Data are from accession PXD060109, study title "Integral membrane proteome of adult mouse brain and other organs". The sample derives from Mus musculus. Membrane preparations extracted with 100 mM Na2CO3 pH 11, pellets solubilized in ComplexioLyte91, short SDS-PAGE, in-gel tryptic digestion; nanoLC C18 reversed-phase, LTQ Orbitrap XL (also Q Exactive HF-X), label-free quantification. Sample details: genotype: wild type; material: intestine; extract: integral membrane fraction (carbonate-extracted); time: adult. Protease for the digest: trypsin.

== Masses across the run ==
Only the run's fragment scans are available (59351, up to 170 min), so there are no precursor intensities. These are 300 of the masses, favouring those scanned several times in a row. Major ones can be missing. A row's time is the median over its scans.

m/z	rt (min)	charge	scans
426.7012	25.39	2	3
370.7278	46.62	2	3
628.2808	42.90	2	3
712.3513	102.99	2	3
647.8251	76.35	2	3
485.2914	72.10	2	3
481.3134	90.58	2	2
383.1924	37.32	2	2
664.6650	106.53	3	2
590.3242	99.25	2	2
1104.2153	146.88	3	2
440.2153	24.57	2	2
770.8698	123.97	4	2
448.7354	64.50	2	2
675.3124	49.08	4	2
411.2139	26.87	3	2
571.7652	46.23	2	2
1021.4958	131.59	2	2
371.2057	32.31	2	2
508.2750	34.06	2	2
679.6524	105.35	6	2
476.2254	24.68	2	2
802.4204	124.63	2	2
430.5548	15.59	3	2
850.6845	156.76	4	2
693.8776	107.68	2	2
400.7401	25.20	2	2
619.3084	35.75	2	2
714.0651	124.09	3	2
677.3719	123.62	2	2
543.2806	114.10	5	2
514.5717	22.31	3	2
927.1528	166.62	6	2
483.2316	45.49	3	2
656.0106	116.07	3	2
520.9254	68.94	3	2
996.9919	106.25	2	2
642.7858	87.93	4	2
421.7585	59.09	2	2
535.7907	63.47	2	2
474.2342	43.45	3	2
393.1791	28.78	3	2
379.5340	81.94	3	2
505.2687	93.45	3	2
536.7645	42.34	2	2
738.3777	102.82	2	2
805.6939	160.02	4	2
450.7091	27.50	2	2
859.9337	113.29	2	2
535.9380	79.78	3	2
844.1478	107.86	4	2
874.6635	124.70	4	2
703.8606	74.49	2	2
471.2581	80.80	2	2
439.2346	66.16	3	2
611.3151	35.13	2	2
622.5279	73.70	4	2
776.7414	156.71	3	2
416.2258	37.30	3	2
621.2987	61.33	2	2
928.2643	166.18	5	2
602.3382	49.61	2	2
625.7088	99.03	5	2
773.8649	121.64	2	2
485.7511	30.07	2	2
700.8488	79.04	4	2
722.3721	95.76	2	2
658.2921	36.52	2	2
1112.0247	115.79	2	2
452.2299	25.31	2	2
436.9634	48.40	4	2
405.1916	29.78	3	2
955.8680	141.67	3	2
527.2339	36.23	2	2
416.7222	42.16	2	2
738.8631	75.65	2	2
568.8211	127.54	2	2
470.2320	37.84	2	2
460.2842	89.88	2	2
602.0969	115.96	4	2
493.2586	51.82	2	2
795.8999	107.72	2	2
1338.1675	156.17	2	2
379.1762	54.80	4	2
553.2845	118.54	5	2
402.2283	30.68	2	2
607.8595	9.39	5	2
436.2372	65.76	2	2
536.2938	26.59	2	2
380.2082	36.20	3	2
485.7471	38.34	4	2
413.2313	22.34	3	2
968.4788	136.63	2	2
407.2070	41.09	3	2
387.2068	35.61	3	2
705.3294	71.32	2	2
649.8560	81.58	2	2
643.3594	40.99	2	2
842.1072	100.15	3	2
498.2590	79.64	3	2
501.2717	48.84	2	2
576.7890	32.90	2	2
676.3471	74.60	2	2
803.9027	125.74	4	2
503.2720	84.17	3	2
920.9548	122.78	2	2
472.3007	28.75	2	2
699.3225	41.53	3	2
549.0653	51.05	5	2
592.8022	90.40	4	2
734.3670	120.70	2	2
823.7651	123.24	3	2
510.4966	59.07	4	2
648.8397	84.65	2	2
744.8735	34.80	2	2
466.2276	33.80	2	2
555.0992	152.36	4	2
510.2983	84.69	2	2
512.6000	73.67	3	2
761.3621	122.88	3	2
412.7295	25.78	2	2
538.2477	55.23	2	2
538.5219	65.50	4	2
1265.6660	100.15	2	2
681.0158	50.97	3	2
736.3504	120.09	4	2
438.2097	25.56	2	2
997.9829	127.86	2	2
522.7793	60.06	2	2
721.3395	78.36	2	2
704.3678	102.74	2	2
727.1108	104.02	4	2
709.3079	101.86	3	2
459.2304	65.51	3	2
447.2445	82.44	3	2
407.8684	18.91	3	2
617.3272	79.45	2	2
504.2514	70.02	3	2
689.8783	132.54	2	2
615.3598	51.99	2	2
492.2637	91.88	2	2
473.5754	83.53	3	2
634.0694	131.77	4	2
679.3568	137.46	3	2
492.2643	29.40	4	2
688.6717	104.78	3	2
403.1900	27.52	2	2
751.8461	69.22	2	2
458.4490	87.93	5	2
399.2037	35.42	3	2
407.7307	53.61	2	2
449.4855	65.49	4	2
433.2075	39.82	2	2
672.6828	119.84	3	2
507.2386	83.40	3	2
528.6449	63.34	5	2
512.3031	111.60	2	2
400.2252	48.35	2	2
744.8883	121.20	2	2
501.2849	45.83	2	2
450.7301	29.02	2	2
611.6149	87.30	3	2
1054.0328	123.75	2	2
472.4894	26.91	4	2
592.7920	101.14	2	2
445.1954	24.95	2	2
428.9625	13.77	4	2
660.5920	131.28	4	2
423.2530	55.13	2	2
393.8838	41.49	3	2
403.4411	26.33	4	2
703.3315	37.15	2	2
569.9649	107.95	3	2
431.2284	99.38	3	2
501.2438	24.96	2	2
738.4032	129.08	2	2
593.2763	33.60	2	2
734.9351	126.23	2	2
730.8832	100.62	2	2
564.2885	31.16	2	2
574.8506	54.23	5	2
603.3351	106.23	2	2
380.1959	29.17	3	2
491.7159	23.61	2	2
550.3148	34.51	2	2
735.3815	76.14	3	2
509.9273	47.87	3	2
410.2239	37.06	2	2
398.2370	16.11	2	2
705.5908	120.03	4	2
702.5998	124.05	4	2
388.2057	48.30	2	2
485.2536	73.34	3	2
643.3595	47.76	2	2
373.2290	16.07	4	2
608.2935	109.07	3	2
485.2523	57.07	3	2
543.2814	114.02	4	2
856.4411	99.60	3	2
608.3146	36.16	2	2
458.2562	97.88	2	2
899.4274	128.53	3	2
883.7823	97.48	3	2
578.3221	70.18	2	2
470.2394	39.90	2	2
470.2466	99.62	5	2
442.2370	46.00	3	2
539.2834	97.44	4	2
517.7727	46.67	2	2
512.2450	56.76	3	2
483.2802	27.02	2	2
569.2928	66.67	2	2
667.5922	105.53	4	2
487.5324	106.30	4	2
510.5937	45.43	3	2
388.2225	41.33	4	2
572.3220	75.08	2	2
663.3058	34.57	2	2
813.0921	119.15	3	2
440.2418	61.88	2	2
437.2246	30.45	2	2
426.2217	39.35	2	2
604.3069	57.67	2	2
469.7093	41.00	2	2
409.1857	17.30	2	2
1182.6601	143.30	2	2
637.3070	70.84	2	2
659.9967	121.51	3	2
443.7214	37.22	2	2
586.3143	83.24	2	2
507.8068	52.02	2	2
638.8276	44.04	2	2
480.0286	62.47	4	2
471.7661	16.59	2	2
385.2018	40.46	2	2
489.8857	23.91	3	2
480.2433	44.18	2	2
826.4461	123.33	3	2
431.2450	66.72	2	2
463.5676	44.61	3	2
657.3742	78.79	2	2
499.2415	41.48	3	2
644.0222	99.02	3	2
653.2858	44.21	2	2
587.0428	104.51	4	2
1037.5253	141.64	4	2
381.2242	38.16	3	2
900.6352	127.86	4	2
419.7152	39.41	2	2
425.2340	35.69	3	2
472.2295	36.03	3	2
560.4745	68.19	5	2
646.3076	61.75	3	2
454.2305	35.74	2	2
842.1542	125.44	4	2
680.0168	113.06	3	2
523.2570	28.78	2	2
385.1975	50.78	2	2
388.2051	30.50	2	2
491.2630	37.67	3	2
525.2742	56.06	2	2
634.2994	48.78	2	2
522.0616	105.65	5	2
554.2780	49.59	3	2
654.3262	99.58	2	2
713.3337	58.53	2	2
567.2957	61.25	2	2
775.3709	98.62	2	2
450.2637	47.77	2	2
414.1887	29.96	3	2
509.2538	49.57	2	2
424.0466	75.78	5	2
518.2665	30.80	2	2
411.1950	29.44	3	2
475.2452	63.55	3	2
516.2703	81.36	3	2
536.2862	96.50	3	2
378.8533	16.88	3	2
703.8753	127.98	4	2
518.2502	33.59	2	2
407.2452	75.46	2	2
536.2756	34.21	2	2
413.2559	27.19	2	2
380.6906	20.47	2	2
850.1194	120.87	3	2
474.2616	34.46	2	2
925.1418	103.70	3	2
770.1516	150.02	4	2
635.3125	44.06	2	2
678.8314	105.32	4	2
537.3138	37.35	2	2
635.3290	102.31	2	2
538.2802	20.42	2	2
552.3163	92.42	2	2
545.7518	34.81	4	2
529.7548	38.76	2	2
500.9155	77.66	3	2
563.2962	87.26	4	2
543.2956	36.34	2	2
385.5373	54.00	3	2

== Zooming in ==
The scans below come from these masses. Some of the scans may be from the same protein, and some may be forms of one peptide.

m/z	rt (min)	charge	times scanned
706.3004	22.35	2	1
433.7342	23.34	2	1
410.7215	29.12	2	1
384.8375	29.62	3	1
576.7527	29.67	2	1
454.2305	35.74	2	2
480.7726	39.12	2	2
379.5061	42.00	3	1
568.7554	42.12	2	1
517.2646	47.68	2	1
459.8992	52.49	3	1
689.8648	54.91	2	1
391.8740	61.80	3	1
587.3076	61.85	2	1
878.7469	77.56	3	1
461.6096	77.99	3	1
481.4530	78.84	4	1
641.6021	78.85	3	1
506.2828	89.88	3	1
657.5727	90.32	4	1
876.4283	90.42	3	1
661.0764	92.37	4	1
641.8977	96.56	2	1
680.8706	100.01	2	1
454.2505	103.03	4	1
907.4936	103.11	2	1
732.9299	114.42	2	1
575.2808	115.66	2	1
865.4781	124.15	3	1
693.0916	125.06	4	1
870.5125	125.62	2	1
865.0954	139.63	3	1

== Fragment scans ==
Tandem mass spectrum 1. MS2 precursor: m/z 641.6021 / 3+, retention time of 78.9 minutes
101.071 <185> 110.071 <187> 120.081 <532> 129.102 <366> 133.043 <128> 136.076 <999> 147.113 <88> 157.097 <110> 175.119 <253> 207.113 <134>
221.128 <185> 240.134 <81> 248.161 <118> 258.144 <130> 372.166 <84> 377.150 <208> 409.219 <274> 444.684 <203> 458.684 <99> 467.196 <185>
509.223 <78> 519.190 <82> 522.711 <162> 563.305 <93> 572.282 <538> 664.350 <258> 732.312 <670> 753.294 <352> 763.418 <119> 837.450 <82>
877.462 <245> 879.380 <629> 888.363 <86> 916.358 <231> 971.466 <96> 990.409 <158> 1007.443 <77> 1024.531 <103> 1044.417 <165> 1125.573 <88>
ID: YAHHEDYQFC[Carbamidomethyl]YSFR - confident
Identified fragments: 136.076 imm(Y), 732.312 y5, 879.380 y6, 572.282 y4, 120.081 imm(F), 753.294 b6, 409.219 y3, 175.119 y1, 916.358 b7, 377.150 b6(2+), 110.071 imm(H), 101.071 imm(Q), 1044.417 b8, 522.711 b8(2+), 990.409 y7-17, 207.113 a2, 133.043 imm(C(cam)), 458.684 b7(2+), 888.363 a7, 372.166 b3, 519.190 internal HHED, 509.223 b4, 1007.443 y7

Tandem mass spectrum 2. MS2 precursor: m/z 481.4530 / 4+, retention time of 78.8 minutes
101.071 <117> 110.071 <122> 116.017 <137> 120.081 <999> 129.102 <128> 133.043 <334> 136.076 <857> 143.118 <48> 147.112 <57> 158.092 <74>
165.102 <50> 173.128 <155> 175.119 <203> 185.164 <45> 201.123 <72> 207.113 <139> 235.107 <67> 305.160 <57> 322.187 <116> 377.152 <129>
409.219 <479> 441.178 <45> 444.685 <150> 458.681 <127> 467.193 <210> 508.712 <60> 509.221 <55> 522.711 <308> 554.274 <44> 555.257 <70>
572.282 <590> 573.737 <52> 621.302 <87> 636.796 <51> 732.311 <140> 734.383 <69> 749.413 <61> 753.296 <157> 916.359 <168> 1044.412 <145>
The same neutral mass as scan 1, at another charge and at about the same time. Shared peaks include that scan's b7, b7(2+), b8, b8(2+), y1, y3, y4 and y5.
ID: YAHHEDYQFC[Carbamidomethyl]YSFR - confident
Identified fragments: 120.081 imm(F), 136.076 imm(Y), 572.282 y4, 409.219 y3, 133.043 imm(C(cam)), 522.711 b8(2+), 175.119 y1, 916.359 b7, 753.296 b6, 1044.412 b8, 732.311 y5, 207.113 a2, 377.152 b6(2+), 458.681 b7(2+), 110.071 imm(H), 101.071 imm(Q), 322.187 y2, 158.092 y1-17, 555.257 y4-17, 235.107 b2, 305.160 y2-17, 509.221 b4, 554.274 y4-18

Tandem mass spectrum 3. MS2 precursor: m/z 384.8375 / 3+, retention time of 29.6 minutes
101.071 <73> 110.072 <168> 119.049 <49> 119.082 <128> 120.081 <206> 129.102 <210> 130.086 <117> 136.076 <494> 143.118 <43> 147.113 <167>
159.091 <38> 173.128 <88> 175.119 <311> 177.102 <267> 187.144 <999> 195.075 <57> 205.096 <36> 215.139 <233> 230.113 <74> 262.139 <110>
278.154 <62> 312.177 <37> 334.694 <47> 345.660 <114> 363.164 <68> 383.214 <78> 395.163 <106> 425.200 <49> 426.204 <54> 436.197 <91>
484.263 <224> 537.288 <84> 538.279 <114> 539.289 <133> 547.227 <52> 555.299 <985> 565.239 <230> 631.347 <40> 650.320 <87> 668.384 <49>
ID: YSLHENM[Oxidation]DK - fairly confident
Identified fragments: 136.076 imm(Y), 129.102 y1-18, 110.072 imm(H), 147.113 y1, 130.086 y1-17, 262.139 y2, 395.163 y6(2+), 363.164 y6-64(2+)

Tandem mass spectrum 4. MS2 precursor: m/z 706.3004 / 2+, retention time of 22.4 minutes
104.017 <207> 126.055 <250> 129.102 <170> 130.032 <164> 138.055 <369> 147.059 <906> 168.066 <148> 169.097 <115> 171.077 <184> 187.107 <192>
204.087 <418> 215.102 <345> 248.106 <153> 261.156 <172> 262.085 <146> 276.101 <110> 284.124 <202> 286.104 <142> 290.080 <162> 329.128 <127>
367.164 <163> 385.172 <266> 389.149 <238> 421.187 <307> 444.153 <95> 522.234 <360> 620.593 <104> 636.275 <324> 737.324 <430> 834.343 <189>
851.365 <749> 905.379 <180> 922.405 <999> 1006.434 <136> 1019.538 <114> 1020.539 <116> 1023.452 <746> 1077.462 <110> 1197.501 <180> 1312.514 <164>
ID: VDC[Propionamide]TANTNTC[Carbamidomethyl]NK - fairly confident
Identified fragments: 922.405 y8, 851.365 y7, 1023.452 y9, 737.324 y6, 522.234 y4, 215.102 b2, 636.275 y5, 421.187 y3, 389.149 b3, 187.107 a2, 834.343 y7-17, 905.379 y8-17, 1197.501 y10, 261.156 y2, 129.102 y1-18, 1312.514 y11, 290.080 internal DC[Propionamide], 248.106 internal C[Propionamide]T-28, 262.085 internal TC[Carbamidomethyl], 1006.434 y9-17, 276.101 internal C[Propionamide]T

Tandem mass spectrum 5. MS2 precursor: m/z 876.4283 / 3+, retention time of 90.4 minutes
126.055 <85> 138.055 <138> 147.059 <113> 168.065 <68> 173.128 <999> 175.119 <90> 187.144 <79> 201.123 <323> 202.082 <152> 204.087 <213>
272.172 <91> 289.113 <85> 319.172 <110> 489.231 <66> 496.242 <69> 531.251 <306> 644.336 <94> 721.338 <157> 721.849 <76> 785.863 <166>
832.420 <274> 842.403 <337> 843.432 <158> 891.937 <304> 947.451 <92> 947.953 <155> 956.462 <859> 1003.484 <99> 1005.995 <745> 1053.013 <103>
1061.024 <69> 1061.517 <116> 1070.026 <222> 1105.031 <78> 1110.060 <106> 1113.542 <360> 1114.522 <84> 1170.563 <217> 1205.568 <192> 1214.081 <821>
ID: SISNSQVEVLENC[Carbamidomethyl]GHSVVMERPR - confident
Identified fragments: 173.128 a2, 956.462 y16(2+), 1214.081 y21(2+), 1005.995 y17(2+), 1113.542 y19(2+), 842.403 y14(2+), 201.123 b2, 891.937 y15(2+), 1070.026 y18(2+), 1170.563 y20(2+), 1205.568 y21-17(2+), 785.863 y13(2+), 721.338 y12(2+), 947.953 y16-17(2+), 202.082 internal SN, 1061.517 y18-17(2+), 947.451 y16-18(2+), 272.172 y2, 175.119 y1, 289.113 internal SNS, 1105.031 y19-17(2+), 1061.024 y18-18(2+), 489.231 b5

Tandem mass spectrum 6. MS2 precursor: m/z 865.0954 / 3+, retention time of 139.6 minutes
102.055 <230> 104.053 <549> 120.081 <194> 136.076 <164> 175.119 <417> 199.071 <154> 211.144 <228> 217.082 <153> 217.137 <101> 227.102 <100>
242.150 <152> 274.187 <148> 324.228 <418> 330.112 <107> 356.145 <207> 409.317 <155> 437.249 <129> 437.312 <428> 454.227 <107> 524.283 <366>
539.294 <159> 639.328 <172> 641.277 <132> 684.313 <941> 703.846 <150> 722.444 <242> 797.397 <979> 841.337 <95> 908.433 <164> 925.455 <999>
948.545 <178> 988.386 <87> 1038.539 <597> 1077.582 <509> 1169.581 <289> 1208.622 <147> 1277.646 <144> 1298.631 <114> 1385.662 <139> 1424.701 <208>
ID: IPLIPSTPEEMSEMLQLC[Carbamidomethyl]SYVR - confident
Identified fragments: 925.455 y7, 797.397 y6, 684.313 y5, 1038.539 y8, 104.053 imm(M), 1077.582 b10, 437.312 b4, 324.228 b3, 175.119 y1, 524.283 y4, 1169.581 y9, 722.444 b7, 102.055 imm(E), 211.144 b2, 1424.701 b13, 356.145 internal PEE, 948.545 b9, 908.433 y7-17, 136.076 imm(Y), 409.317 a4, 199.071 internal SE-18, 217.082 internal SE, 242.150 internal LQ, 274.187 y2, 1208.622 b11, 1277.646 b12-18, 1385.662 y11, 641.277 internal PSTPEE, 437.249 y3, 1298.631 y10, 454.227 y7-18(2+), 227.102 internal PE

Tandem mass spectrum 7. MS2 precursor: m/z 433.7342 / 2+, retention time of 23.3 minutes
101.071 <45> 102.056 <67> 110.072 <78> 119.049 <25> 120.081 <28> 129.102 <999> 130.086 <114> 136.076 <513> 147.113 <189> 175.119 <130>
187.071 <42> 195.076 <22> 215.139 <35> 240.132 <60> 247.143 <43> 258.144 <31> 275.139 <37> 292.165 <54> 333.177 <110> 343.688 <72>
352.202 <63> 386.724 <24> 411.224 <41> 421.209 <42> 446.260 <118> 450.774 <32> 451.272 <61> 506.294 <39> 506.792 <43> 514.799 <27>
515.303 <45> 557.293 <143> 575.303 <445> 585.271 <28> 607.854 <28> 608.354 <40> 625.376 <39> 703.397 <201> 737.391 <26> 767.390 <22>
ID: YKELGEK - confident
Identified fragments: 129.102 y1-18, 136.076 imm(Y), 575.303 y5, 703.397 y6, 147.113 y1, 557.293 y5-18, 446.260 y4, 130.086 y1-17, 333.177 y3, 343.688 y6-17(2+), 102.056 imm(E), 352.202 y6(2+), 292.165 b2, 187.071 internal GE, 421.209 b3, 275.139 b2-17, 258.144 y2-18

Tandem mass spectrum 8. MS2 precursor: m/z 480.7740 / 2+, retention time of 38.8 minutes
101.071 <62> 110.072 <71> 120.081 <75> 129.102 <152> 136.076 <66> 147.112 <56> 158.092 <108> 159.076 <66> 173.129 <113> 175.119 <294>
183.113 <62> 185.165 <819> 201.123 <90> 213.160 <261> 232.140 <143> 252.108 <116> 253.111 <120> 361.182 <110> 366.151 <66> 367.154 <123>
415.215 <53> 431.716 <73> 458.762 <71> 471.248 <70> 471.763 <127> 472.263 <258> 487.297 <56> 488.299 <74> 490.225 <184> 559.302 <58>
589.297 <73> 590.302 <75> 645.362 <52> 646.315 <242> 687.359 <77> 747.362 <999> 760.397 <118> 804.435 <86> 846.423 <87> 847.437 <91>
ID: RTLGMQVR - confident
Identified fragments: 175.119 y1, 472.263 p-17(2+), 471.763 p-18(2+), 158.092 y1-17, 804.435 y7, 687.359 b6, 590.302 y5, 101.071 imm(Q), 559.302 b5

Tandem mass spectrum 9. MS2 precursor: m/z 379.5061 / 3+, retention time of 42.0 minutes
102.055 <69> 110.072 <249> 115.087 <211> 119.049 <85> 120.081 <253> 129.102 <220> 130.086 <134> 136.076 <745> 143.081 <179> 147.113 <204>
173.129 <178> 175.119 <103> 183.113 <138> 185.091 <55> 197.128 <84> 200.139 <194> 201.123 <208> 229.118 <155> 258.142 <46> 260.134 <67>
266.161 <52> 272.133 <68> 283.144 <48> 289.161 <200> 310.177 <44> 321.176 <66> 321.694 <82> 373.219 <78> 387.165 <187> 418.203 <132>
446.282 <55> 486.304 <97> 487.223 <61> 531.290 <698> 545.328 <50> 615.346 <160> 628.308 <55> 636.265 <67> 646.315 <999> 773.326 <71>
ID: YSLHENMDK - confident
Identified fragments: 136.076 imm(Y), 110.072 imm(H), 129.102 y1-18, 147.113 y1, 387.165 y6(2+), 130.086 y1-17, 773.326 y6, 102.055 imm(E), 636.265 y5, 487.223 y8(2+)

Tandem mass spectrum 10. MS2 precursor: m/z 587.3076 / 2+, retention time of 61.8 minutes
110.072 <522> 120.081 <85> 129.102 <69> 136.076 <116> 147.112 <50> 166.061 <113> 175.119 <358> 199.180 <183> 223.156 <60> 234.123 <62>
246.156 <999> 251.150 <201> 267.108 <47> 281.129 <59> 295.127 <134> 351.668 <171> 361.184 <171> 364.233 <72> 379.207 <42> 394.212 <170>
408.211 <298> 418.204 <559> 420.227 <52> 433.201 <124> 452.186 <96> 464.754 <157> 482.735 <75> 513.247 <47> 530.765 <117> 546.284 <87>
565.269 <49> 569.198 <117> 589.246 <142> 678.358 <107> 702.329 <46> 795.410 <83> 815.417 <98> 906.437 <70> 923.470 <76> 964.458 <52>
ID: IHQFVEC[Carbamidomethyl]LK - confident
Identified fragments: 110.072 imm(H), 251.150 b2, 530.765 y8(2+), 120.081 imm(F), 795.410 y6, 923.470 y7, 906.437 y7-17, 129.102 y1-18, 223.156 a2, 420.227 y3, 147.112 y1, 379.207 b3

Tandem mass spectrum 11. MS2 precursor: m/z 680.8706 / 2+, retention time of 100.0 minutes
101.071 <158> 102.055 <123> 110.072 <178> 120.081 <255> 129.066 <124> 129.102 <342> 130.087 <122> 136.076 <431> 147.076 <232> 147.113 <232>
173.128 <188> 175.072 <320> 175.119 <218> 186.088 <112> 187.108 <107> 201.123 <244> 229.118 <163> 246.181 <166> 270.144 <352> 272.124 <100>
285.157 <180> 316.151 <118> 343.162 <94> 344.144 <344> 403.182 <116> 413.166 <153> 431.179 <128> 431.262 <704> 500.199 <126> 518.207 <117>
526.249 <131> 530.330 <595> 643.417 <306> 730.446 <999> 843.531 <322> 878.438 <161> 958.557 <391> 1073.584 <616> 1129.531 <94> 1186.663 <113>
ID: SSLDDLSIVGQVK - confident
Identified fragments: 730.446 y7, 431.262 y4, 1073.584 y10, 530.330 y5, 958.557 y9, 270.144 b3-18, 344.144 internal LDD, 129.102 y1-18, 843.531 y8, 175.072 b2, 643.417 y6, 201.123 internal SL, 147.076 a2, 147.113 y1, 173.128 internal SL-28, 285.157 internal VGQ, 246.181 y2, 229.118 internal LD, 101.071 imm(Q), 431.179 internal SLDD, 500.199 b5-18, 130.087 y1-17, 316.151 internal SLD, 518.207 b5, 403.182 b4, 1186.663 y11, 186.088 internal GQ

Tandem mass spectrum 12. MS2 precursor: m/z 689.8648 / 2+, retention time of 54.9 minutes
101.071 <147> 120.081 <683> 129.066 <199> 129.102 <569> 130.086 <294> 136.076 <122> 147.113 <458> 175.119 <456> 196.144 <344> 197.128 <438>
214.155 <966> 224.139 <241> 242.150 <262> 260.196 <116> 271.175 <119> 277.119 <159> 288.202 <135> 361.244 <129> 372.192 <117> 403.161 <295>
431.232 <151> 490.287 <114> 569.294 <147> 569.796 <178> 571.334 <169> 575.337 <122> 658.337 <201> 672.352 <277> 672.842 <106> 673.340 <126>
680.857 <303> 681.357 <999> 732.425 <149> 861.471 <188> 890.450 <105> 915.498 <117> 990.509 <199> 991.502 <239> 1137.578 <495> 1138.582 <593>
ID: QIFEENKETLK - confident
Identified fragments: 681.357 p-17(2+), 214.155 a2, 120.081 imm(F), 1138.582 y9 iso1, 129.102 y1-18, 1137.578 y9, 147.113 y1, 680.857 p-18(2+), 130.086 y1-17, 242.150 b2, 224.139 b2-18, 990.509 y8, 861.471 y7, 569.796 y9(2+) iso1, 277.119 internal FE, 431.232 y7(2+), 732.425 y6, 101.071 a1, 569.294 y9(2+), 361.244 y3, 372.192 b3-17, 260.196 y2, 490.287 y4

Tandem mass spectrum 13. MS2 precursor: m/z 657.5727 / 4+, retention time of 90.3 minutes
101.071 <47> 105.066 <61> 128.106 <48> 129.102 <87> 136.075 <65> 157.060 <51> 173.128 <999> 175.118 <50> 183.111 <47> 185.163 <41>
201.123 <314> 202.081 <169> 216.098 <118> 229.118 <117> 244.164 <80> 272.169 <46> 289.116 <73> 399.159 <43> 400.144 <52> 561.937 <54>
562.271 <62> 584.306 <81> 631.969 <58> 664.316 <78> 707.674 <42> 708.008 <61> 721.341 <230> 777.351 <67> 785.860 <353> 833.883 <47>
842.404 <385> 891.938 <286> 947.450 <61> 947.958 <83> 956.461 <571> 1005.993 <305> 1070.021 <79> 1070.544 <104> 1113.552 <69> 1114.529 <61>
Same neutral mass as scan 5, at another charge and at about the same time. Shared peaks include scan 5's y12(2+), y13(2+), y14(2+), y15(2+), y16(2+), y17(2+), y18(2+) and y19(2+).
ID: SISNSQVEVLENC[Carbamidomethyl]GHSVVMERPR - confident
Identified fragments: 173.128 a2, 956.461 y16(2+), 842.404 y14(2+), 785.860 y13(2+), 201.123 b2, 1005.993 y17(2+), 891.938 y15(2+), 721.341 y12(2+), 202.081 internal SN, 216.098 internal SQ, 229.118 internal VE, 947.958 y16-17(2+), 584.306 y10(2+), 1070.021 y18(2+), 664.316 y11(2+), 1113.552 y19(2+), 777.351 y13-17(2+), 562.271 y14(3+) iso1, 947.450 y16-18(2+), 561.937 y14(3+), 175.118 y1, 833.883 y14-17(2+), 101.071 imm(Q), 183.111 b2-18, 272.169 y2

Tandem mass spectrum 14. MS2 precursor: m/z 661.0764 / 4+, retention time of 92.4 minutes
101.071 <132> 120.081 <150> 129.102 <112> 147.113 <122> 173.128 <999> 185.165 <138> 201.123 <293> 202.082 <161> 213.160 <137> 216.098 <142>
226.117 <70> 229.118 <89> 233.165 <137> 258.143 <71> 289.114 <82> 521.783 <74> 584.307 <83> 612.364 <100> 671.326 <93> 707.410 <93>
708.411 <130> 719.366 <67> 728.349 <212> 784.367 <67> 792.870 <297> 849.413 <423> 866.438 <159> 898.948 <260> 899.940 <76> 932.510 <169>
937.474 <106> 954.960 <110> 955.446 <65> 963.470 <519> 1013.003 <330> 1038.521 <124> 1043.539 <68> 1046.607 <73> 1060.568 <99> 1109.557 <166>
ID: SISNSQVEVLENC[Propionamide]GHSVVMERPR - tentative
Identified fragments: 173.128 a2, 963.470 y16(2+), 849.413 y14(2+), 1013.003 y17(2+), 792.870 y13(2+), 201.123 b2, 898.948 y15(2+), 728.349 y12(2+), 202.082 internal SN, 216.098 internal SQ, 185.165 internal VL-28, 213.160 internal VL, 101.071 imm(Q), 954.960 y16-17(2+), 671.326 y11(2+), 229.118 internal VE, 584.307 y10(2+), 289.114 internal SNS

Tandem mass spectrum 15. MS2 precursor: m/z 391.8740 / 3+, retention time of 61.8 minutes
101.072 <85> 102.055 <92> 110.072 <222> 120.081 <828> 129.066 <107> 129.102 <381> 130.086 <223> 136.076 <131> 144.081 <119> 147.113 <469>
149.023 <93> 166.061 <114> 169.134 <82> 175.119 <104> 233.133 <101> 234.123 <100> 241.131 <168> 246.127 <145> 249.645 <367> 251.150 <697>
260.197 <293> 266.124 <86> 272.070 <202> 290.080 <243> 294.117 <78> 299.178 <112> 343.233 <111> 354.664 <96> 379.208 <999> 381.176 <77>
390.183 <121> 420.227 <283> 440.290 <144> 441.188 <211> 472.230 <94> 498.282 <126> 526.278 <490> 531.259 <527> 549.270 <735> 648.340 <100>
The same neutral mass as scan 10, in a different charge state and at about the same time. Shared peaks include scan 10's b2, b3, y1 and y3.
ID: IHQFVEC[Carbamidomethyl]LK - confident
Identified fragments: 379.208 b3, 120.081 imm(F), 549.270 y4, 251.150 b2, 531.259 y4-18, 526.278 b4, 147.113 y1, 129.102 y1-18, 260.197 y2, 420.227 y3, 290.080 internal EC[Carbamidomethyl], 130.086 y1-17, 110.072 imm(H), 272.070 internal EC[Carbamidomethyl]-18, 498.282 a4, 648.340 y5, 102.055 imm(E), 266.124 internal HQ, 101.072 imm(Q)

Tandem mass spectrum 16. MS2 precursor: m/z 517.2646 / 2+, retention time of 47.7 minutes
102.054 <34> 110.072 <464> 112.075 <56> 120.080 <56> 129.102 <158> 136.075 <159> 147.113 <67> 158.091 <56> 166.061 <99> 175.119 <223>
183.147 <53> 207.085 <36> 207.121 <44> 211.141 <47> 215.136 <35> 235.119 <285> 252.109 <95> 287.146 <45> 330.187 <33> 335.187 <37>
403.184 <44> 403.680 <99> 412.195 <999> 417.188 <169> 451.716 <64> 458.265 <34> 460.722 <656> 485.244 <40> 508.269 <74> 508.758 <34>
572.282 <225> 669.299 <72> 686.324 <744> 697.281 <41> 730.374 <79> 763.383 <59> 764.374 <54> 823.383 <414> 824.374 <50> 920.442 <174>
ID: IPHNSFYR - confident
Identified fragments: 412.195 y6(2+), 686.324 y5, 460.722 y7(2+), 110.072 imm(H), 823.383 y6, 235.119 internal PH, 572.282 y4, 175.119 y1, 920.442 y7, 136.075 imm(Y), 403.680 y6-17(2+), 252.109 internal HN, 669.299 y5-17, 451.716 y7-18(2+), 158.091 y1-17, 120.080 imm(F), 183.147 a2, 211.141 b2

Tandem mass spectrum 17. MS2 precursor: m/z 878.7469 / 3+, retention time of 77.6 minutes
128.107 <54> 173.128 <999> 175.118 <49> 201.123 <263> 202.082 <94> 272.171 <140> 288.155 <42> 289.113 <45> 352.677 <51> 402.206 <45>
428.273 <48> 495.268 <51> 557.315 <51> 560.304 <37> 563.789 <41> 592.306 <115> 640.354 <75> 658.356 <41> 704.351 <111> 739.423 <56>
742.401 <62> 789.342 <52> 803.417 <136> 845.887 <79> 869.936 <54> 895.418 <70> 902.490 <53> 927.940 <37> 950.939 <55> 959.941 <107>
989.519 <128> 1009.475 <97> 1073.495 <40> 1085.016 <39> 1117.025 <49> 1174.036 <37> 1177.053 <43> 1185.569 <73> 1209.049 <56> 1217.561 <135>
Against scan 5, the neutral mass is about 6.96 Da heavier. The peaks in common include scan 5's b2, y1 and y2. Shifted by that mass, divided by the ion's charge: scan 5's y13(2+) to 789.342, y14(2+) to 845.887, y15(2+) to 895.418, y16(2+) to 959.941, y17(2+) to 1009.475.
ID: SISNSQVEVLENC[Trioxidation]GHSVVM[Oxidation]ERPR - fairly confident
Identified fragments: 173.128 a2, 201.123 b2, 272.171 y2, 803.417 y6, 1217.561 y21(2+), 989.519 y8, 592.306 y10(2+), 704.351 y5, 959.941 y16(2+), 1009.475 y17(2+), 202.082 internal SN, 845.887 y14(2+), 640.354 y5-64, 895.418 y15(2+), 739.423 y6-64, 1209.049 y21-17(2+), 950.939 y16-18(2+), 902.490 y7, 789.342 y13(2+), 557.315 y4, 352.677 y5(2+), 495.268 y8(2+), 175.118 y1, 1117.025 y19(2+), 428.273 y3, 289.113 internal SNS, 288.155 b3, 563.789 y9(2+), 1073.495 y18(2+), 1085.016 y19-64(2+), 1174.036 y20(2+), 927.940 y16-64(2+), 560.304 y10-64(2+)

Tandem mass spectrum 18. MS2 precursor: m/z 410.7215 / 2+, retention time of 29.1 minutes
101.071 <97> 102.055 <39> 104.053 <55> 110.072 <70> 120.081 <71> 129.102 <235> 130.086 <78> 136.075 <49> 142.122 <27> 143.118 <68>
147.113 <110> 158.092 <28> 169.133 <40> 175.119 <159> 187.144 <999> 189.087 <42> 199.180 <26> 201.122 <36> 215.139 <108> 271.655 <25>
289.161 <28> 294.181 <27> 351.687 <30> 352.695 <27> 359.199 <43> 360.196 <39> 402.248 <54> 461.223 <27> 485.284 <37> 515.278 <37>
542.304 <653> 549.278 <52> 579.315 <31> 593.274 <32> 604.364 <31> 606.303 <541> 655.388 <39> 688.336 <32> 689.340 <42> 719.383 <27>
ID: TLGM[Oxidation]QVR - confident
Identified fragments: 187.144 a2, 542.304 y5-64, 606.303 y5, 175.119 y1, 215.139 b2, 101.071 imm(Q), 104.053 imm(M), 402.248 y3, 549.278 y4, 655.388 y6-64, 360.196 y6(2+), 485.284 y4-64, 351.687 y6-17(2+), 158.092 y1-17, 719.383 y6

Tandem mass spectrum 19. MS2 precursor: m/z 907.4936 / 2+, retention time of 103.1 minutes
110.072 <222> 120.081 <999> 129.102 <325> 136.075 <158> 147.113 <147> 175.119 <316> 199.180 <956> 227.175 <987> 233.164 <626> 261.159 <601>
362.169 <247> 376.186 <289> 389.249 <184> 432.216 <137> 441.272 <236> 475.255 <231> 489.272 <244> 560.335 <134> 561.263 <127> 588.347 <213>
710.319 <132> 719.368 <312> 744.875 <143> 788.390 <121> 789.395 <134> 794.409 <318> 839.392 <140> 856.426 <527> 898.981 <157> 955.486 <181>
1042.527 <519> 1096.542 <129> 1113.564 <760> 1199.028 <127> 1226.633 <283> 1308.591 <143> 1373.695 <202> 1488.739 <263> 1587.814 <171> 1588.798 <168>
ID: LIVDFLASVHNTDNKK - confident
Identified fragments: 120.081 imm(F), 227.175 b2, 199.180 a2, 1113.564 y10, 233.164 internal FL-28, 261.159 internal FL, 856.426 y7, 1042.527 y9, 129.102 y1-18, 794.409 y14(2+), 719.368 y6, 376.186 internal DFL, 1226.633 y11, 1488.739 y13, 362.169 internal VDF, 441.272 b4, 475.255 internal IVDF, 110.072 imm(H), 389.249 y3, 955.486 y8, 1587.814 y14, 898.981 p-17(2+), 147.113 y1, 744.875 y13(2+), 839.392 y7-17, 1096.542 y10-17

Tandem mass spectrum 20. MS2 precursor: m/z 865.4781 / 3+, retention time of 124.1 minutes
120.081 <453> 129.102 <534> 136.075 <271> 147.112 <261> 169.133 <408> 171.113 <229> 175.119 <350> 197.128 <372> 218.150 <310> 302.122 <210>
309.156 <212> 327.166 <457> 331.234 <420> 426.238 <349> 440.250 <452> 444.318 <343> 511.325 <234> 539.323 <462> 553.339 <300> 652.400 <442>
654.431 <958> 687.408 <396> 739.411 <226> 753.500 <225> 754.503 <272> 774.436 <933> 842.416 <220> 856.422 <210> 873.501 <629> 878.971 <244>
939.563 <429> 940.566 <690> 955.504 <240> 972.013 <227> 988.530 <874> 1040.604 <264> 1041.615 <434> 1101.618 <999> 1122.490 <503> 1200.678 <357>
ID: VPTQIIWGKQDQVLDVSGADILAK - confident
Identified fragments: 1101.618 y11, 774.436 y8, 988.530 y10, 873.501 y9, 129.102 y1-18, 539.323 b5, 327.166 internal PTQ, 440.250 internal PTQI, 652.400 b6, 331.234 y3, 169.133 a2, 687.408 y7, 197.128 b2, 1200.678 y12, 426.238 b4, 444.318 y4, 218.150 y2, 147.112 y1, 878.971 y17(2+), 511.325 a5, 972.013 y18(2+), 739.411 internal PTQIIW, 309.156 internal PTQ-18
Looks chimeric with: TFSHELSDFGLESTTGEVPVVAIR [z=3] - 175.119 y1, 654.431 y6, 753.500 y7, 939.563 y9, 1040.604 y10

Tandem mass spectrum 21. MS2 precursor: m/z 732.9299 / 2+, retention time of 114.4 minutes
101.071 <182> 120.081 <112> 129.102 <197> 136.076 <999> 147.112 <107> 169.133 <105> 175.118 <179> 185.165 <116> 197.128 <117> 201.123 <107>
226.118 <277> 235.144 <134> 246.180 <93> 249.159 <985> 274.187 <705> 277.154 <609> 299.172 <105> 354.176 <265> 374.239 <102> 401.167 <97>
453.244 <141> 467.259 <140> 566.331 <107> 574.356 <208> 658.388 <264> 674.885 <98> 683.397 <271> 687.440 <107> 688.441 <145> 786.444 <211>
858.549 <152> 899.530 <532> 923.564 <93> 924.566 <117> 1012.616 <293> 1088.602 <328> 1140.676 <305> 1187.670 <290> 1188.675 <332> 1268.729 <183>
ID: VPQQILQGLVDVR - confident
Identified fragments: 274.187 y2, 899.530 y8, 1140.676 y10, 1012.616 y9, 683.397 y12(2+), 354.176 internal PQQ, 658.388 y6, 786.444 y7, 1268.729 y11, 101.071 imm(Q), 175.118 y1, 453.244 b4, 467.259 internal PQQI, 197.128 b2, 566.331 b5, 169.133 a2, 299.172 internal LQG, 674.885 y12-17(2+)

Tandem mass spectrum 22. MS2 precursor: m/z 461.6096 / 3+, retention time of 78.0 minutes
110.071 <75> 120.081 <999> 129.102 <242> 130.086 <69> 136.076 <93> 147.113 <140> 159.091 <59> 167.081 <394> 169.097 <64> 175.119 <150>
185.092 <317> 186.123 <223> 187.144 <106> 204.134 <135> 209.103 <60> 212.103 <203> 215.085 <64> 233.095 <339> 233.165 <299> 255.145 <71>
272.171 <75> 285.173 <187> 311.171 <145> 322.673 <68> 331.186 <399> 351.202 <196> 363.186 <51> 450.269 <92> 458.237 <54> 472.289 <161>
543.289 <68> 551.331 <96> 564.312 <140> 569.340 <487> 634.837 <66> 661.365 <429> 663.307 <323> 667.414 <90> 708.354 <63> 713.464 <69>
ID: not identified

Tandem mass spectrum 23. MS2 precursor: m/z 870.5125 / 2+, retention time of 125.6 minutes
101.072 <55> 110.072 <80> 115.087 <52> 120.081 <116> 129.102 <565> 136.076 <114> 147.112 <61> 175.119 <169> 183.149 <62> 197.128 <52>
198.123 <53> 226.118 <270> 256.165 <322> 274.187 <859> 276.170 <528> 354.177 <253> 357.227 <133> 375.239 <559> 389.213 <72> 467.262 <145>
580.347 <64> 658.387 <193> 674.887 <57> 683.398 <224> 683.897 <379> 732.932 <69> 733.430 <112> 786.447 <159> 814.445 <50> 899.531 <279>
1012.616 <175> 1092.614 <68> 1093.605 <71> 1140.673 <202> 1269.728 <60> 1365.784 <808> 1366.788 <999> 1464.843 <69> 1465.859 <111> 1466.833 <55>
Compared with scan 21, the neutral mass is about 275.17 Da heavier. Recurring here: that scan's y1, y2, y6, y7, y8, y9, y10 and y12(2+).
ID: FKVPQQILQGLVDVR - confident
Identified fragments: 1366.788 y12 iso1, 274.187 y2, 1365.784 y12, 375.239 b3, 276.170 b2, 899.531 y8, 226.118 internal PQ, 354.177 internal PQQ, 683.398 y12(2+), 1140.673 y10, 658.387 y6, 1012.616 y9, 175.119 y1, 786.447 y7, 467.262 internal PQQI, 357.227 b3-18, 120.081 imm(F), 733.430 y13(2+) iso1, 1465.859 y13 iso1, 389.213 y3, 1464.843 y13, 732.932 y13(2+), 580.347 internal PQQIL, 674.887 y12-17(2+), 1466.833 b13, 101.072 imm(Q), 198.123 internal PQ-28, 197.128 internal VP

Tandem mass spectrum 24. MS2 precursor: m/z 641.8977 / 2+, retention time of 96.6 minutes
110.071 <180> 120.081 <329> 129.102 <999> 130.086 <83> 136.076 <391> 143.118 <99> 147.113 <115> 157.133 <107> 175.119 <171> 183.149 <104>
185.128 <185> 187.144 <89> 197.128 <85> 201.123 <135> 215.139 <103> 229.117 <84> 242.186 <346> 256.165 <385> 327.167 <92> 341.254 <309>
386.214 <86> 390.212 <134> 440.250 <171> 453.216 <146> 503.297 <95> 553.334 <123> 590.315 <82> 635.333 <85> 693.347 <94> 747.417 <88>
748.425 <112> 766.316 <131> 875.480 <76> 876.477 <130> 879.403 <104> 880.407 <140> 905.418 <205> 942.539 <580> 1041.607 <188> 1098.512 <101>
ID: IKVPTQIIWGK - confident
Identified fragments: 129.102 y1-18, 942.539 y8, 242.186 b2, 341.254 b3, 1041.607 y9, 440.250 internal PTQI, 390.212 y3, 553.334 internal PTQII, 147.113 y1, 503.297 y4, 327.167 internal PTQ, 130.086 y1-17

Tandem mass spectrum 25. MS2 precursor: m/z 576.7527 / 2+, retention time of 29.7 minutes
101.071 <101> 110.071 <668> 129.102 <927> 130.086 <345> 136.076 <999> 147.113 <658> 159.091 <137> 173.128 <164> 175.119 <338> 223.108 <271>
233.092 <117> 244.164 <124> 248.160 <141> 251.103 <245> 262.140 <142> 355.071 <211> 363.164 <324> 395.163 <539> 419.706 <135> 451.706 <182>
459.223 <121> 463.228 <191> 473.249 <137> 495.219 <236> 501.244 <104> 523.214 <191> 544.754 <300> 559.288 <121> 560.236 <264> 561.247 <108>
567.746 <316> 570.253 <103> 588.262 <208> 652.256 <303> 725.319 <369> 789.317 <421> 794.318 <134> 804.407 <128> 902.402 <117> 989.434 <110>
Same neutral mass as scan 3, at another charge and at about the same time. Recurring here: scan 3's y1, y2 and y6(2+).
ID: YSLHENM[Oxidation]DK - confident
Identified fragments: 136.076 imm(Y), 129.102 y1-18, 110.071 imm(H), 147.113 y1, 395.163 y6(2+), 789.317 y6, 725.319 y6-64, 130.086 y1-17, 363.164 y6-64(2+), 567.746 p-18(2+), 652.256 y5, 544.754 p-64(2+), 223.108 a2, 251.103 b2, 495.219 y8(2+), 588.262 y5-64, 523.214 y4, 451.706 y7(2+), 262.140 y2, 473.249 a4, 419.706 y7-64(2+), 459.223 y4-64, 233.092 b2-18, 902.402 y7, 989.434 y8, 501.244 b4

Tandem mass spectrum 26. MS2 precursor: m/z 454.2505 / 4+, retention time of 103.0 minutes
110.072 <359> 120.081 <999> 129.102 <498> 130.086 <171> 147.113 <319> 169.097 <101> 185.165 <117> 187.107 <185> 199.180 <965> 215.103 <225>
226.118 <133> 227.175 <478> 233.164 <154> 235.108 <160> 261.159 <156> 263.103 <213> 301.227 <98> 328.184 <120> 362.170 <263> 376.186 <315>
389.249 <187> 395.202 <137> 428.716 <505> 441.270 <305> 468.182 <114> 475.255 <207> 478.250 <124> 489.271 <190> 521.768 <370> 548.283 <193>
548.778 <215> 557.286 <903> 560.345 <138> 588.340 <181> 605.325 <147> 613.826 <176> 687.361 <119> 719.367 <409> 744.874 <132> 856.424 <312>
Same neutral mass as scan 19, at another charge and at about the same time. The peaks in common include scan 19's b2, b4, y1, y3, y6, y7 and y13(2+).
ID: LIVDFLASVHNTDNKK - confident
Identified fragments: 120.081 imm(F), 199.180 a2, 557.286 y10(2+), 428.716 y7(2+), 129.102 y1-18, 227.175 b2, 719.367 y6, 521.768 y9(2+), 110.072 imm(H), 147.113 y1, 376.186 internal DFL, 856.424 y7, 441.270 b4, 362.170 internal VDF, 215.103 internal VD, 263.103 internal DF, 475.255 internal IVDF, 548.283 y10-18(2+), 389.249 y3, 187.107 internal SV, 588.340 b5, 613.826 y11(2+), 130.086 y1-17, 235.108 internal DF-28, 261.159 internal FL, 233.164 internal FL-28, 605.325 y5, 560.345 a5, 395.202 internal ASVH, 744.874 y13(2+), 478.250 y8(2+), 328.184 internal IVD, 687.361 y12(2+), 468.182 internal HNTD, 169.097 internal SV-18

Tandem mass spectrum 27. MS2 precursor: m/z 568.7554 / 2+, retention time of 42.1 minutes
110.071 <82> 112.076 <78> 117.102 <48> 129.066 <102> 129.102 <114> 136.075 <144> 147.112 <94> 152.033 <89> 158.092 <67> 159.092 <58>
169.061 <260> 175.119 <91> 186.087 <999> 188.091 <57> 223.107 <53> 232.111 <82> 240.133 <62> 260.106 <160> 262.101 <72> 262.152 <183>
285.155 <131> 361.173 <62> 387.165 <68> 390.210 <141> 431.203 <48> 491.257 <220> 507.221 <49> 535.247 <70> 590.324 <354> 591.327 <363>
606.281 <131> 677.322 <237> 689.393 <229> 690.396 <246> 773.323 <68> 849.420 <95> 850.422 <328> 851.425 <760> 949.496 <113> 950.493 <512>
Same neutral mass as scan 9, at another charge and at about the same time. The peaks in common include scan 9's y1, y6 and y6(2+).
ID: YSLHENMDK - fairly confident
Identified fragments: 136.075 imm(Y), 129.102 y1-18, 147.112 y1, 110.071 imm(H), 387.165 y6(2+), 773.323 y6, 223.107 a2, 507.221 y4
Looks chimeric with: GQVC[Carbamidomethyl]VVTGASR [z=2] - 175.119 y1, 186.087 b2, 262.152 y2, 285.155 b3, 390.210 y4, 491.257 y5, 590.324 y6, 689.393 y7, 849.420 y8

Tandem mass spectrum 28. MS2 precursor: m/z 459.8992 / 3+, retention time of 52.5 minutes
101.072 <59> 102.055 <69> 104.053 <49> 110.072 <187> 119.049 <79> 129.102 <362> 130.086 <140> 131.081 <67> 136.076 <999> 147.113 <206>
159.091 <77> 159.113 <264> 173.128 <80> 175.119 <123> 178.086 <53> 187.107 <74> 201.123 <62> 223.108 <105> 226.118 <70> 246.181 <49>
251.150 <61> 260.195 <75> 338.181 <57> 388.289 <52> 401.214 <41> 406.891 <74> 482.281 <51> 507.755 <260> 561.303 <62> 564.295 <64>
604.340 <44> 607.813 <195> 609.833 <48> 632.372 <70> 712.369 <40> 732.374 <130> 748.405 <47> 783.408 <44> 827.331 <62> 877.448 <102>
Against scan 9, this peptide measures about 241.18 Da heavier. The peaks in common include scan 9's y1. Moved by the same mass, divided by the ion's charge: that scan's y5 to 877.448 (y7 here), y6(2+) to 507.755 (y8(2+) here), y8(2+) to 607.813 (y10(2+) here).
ID: YSLHENMDKIK - confident
Identified fragments: 136.076 imm(Y), 129.102 y1-18, 507.755 y8(2+), 147.113 y1, 607.813 y10(2+), 110.072 imm(H), 130.086 y1-17, 223.108 a2, 877.448 y7, 173.128 internal SL-28, 260.195 y2, 102.055 imm(E), 564.295 y9(2+), 201.123 internal SL, 251.150 internal LH, 338.181 internal SLH, 388.289 y3, 104.053 imm(M), 748.405 y6

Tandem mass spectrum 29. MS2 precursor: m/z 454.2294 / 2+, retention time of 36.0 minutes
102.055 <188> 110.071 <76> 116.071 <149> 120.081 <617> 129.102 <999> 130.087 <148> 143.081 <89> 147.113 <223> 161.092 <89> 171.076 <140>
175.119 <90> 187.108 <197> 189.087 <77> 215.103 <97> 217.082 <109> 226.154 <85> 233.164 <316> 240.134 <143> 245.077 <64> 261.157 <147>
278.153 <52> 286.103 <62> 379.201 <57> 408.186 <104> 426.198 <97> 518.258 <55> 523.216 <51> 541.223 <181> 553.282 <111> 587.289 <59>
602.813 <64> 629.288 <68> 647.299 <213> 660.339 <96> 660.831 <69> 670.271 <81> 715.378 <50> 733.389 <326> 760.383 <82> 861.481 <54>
ID: FIENQEK - leaning or QIFEENK - doubtful
The fragments do not clearly separate these candidates.
Identified fragments for the leading candidate: 129.102 y1-18, 120.081 imm(F), 233.164 a2, 147.113 y1, 647.299 y5, 102.055 imm(E), 130.087 y1-17, 261.157 b2, 760.383 y6, 629.288 y5-18, 518.258 y4

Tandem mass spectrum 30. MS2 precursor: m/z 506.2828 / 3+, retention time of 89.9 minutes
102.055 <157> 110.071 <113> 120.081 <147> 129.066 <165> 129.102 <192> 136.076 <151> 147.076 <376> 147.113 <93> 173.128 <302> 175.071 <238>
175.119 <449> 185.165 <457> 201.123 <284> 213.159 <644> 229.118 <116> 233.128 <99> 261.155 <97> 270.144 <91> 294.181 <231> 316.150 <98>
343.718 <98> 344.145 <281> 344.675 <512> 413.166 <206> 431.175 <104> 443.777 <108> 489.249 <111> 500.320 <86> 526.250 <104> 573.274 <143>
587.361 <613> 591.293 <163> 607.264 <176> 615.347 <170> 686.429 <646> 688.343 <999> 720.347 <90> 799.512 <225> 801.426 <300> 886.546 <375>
Relative to scan 11, the neutral mass is about 156.10 Da heavier. The peaks in common include scan 11's b2. Shifted by that mass: that scan's y4 to 587.361 (y5 here), y5 to 686.429 (y6 here), y6 to 799.512 (y7 here), y7 to 886.546 (y8 here).
ID: SSLDDLSIVGQVKR - confident
Identified fragments: 686.429 y6, 587.361 y5, 175.119 y1, 147.076 a2, 886.546 y8, 344.145 internal LDD, 175.071 b2, 294.181 y5(2+), 799.512 y7, 615.347 y11(2+), 443.777 y8(2+), 431.175 internal SLDD, 316.150 internal SLD, 343.718 y6(2+), 270.144 b3-18, 500.320 y9(2+)

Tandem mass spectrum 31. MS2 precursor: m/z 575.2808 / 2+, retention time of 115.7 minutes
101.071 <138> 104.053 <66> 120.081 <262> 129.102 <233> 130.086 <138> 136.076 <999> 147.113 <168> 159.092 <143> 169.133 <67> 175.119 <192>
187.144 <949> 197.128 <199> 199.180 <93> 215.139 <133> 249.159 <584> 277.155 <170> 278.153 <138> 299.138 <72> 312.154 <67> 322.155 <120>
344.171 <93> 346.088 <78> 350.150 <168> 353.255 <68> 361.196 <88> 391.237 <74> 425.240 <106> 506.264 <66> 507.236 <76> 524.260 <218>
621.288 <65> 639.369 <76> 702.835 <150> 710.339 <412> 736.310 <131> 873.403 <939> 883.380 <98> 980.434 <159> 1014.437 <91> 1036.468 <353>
ID: IYYWYWR - confident
Identified fragments: 136.076 imm(Y), 873.403 y5, 249.159 a2, 710.339 y4, 1036.468 y6, 524.260 y3, 175.119 y1, 277.155 b2, 350.150 internal YW, 159.092 imm(W), 322.155 internal YW-28, 344.171 y2-17, 361.196 y2, 507.236 y3-17

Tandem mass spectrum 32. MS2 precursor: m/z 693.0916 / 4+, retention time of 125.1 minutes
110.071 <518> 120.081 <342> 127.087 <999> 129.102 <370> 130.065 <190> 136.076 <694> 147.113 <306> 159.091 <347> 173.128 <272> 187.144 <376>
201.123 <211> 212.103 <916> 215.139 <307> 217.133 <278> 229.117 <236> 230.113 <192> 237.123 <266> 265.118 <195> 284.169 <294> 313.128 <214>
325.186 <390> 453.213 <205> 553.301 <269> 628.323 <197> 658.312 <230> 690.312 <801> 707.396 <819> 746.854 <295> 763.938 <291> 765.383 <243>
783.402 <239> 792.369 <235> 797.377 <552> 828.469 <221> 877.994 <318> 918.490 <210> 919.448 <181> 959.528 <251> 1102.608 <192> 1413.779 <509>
ID: YTLNNWLATVTLGQAGM[Oxidation]HATYYHK - fairly confident
Identified fragments: 690.312 y12(2+), 136.076 imm(Y), 797.377 y14(2+), 110.071 imm(H), 129.102 y1-18, 159.091 imm(W), 147.113 y1, 746.854 y13(2+), 284.169 y2, 237.123 a2, 765.383 y14-64(2+), 792.369 b6, 658.312 y12-64(2+), 265.118 b2, 919.448 y7

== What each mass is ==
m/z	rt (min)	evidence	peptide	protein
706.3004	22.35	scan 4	VDC[Propionamide]TANTNTC[Carbamidomethyl]NK	Pdia3
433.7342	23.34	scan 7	YKELGEK	Pdia3
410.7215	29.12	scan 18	TLGM[Oxidation]QVR	Abhd6
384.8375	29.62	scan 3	YSLHENM[Oxidation]DK	Abhd6
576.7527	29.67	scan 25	YSLHENM[Oxidation]DK	Abhd6
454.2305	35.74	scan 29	FIENQEK (uncertain)	-
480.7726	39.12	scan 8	RTLGMQVR	Abhd6
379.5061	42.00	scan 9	YSLHENMDK	Abhd6
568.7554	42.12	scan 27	YSLHENMDK	Abhd6
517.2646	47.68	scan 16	IPHNSFYR	Abhd6
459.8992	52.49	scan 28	YSLHENMDKIK	Abhd6
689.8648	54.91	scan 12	QIFEENKETLK	Tmem208
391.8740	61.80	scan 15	IHQFVEC[Carbamidomethyl]LK	Abhd6
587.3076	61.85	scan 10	IHQFVEC[Carbamidomethyl]LK	Abhd6
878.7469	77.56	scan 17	SISNSQVEVLENC[Trioxidation]GHSVVM[Oxidation]ERPR	Abhd6
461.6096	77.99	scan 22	not assigned	-
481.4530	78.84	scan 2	YAHHEDYQFC[Carbamidomethyl]YSFR	Abhd6
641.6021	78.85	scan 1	YAHHEDYQFC[Carbamidomethyl]YSFR	Abhd6
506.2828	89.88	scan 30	SSLDDLSIVGQVKR	Abhd6
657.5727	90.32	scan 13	SISNSQVEVLENC[Carbamidomethyl]GHSVVMERPR	Abhd6
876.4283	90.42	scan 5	SISNSQVEVLENC[Carbamidomethyl]GHSVVMERPR	Abhd6
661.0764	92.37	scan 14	SISNSQVEVLENC[Propionamide]GHSVVMERPR (only a guess)	Abhd6, if the peptide is right
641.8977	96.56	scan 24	IKVPTQIIWGK	Abhd6
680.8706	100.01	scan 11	SSLDDLSIVGQVK	Abhd6
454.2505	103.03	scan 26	LIVDFLASVHNTDNKK	Abhd6
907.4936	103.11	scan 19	LIVDFLASVHNTDNKK	Abhd6
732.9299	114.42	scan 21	VPQQILQGLVDVR	Abhd6
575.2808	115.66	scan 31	IYYWYWR	Abhd6
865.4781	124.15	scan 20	VPTQIIWGKQDQVLDVSGADILAK	Abhd6
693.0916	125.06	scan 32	YTLNNWLATVTLGQAGM[Oxidation]HATYYHK	Tomm40
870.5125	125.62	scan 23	FKVPQQILQGLVDVR	Abhd6
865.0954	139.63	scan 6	IPLIPSTPEEMSEMLQLC[Carbamidomethyl]SYVR	Abhd6

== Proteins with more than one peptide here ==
- Scans 1, 2, 3, 5, 6, 8, 9, 10, 11, 13, 15, 16, 17, 18, 19, 20, 21, 23, 24, 25, 26, 27, 28, 30 and 31: 17 peptides of Monoacylglycerol lipase ABHD6 (Abhd6, Q8R2Y0). These scans cover residues 37-65, 114-136, 200-244, 257-314 and 319-334 of its 336 residues. Scan 14 may belong here too.
- Scans 4 and 7: 2 peptides of Protein disulfide-isomerase A3 (Pdia3, P27773). These scans cover residues 83-94 and 416-422 of its 505 residues.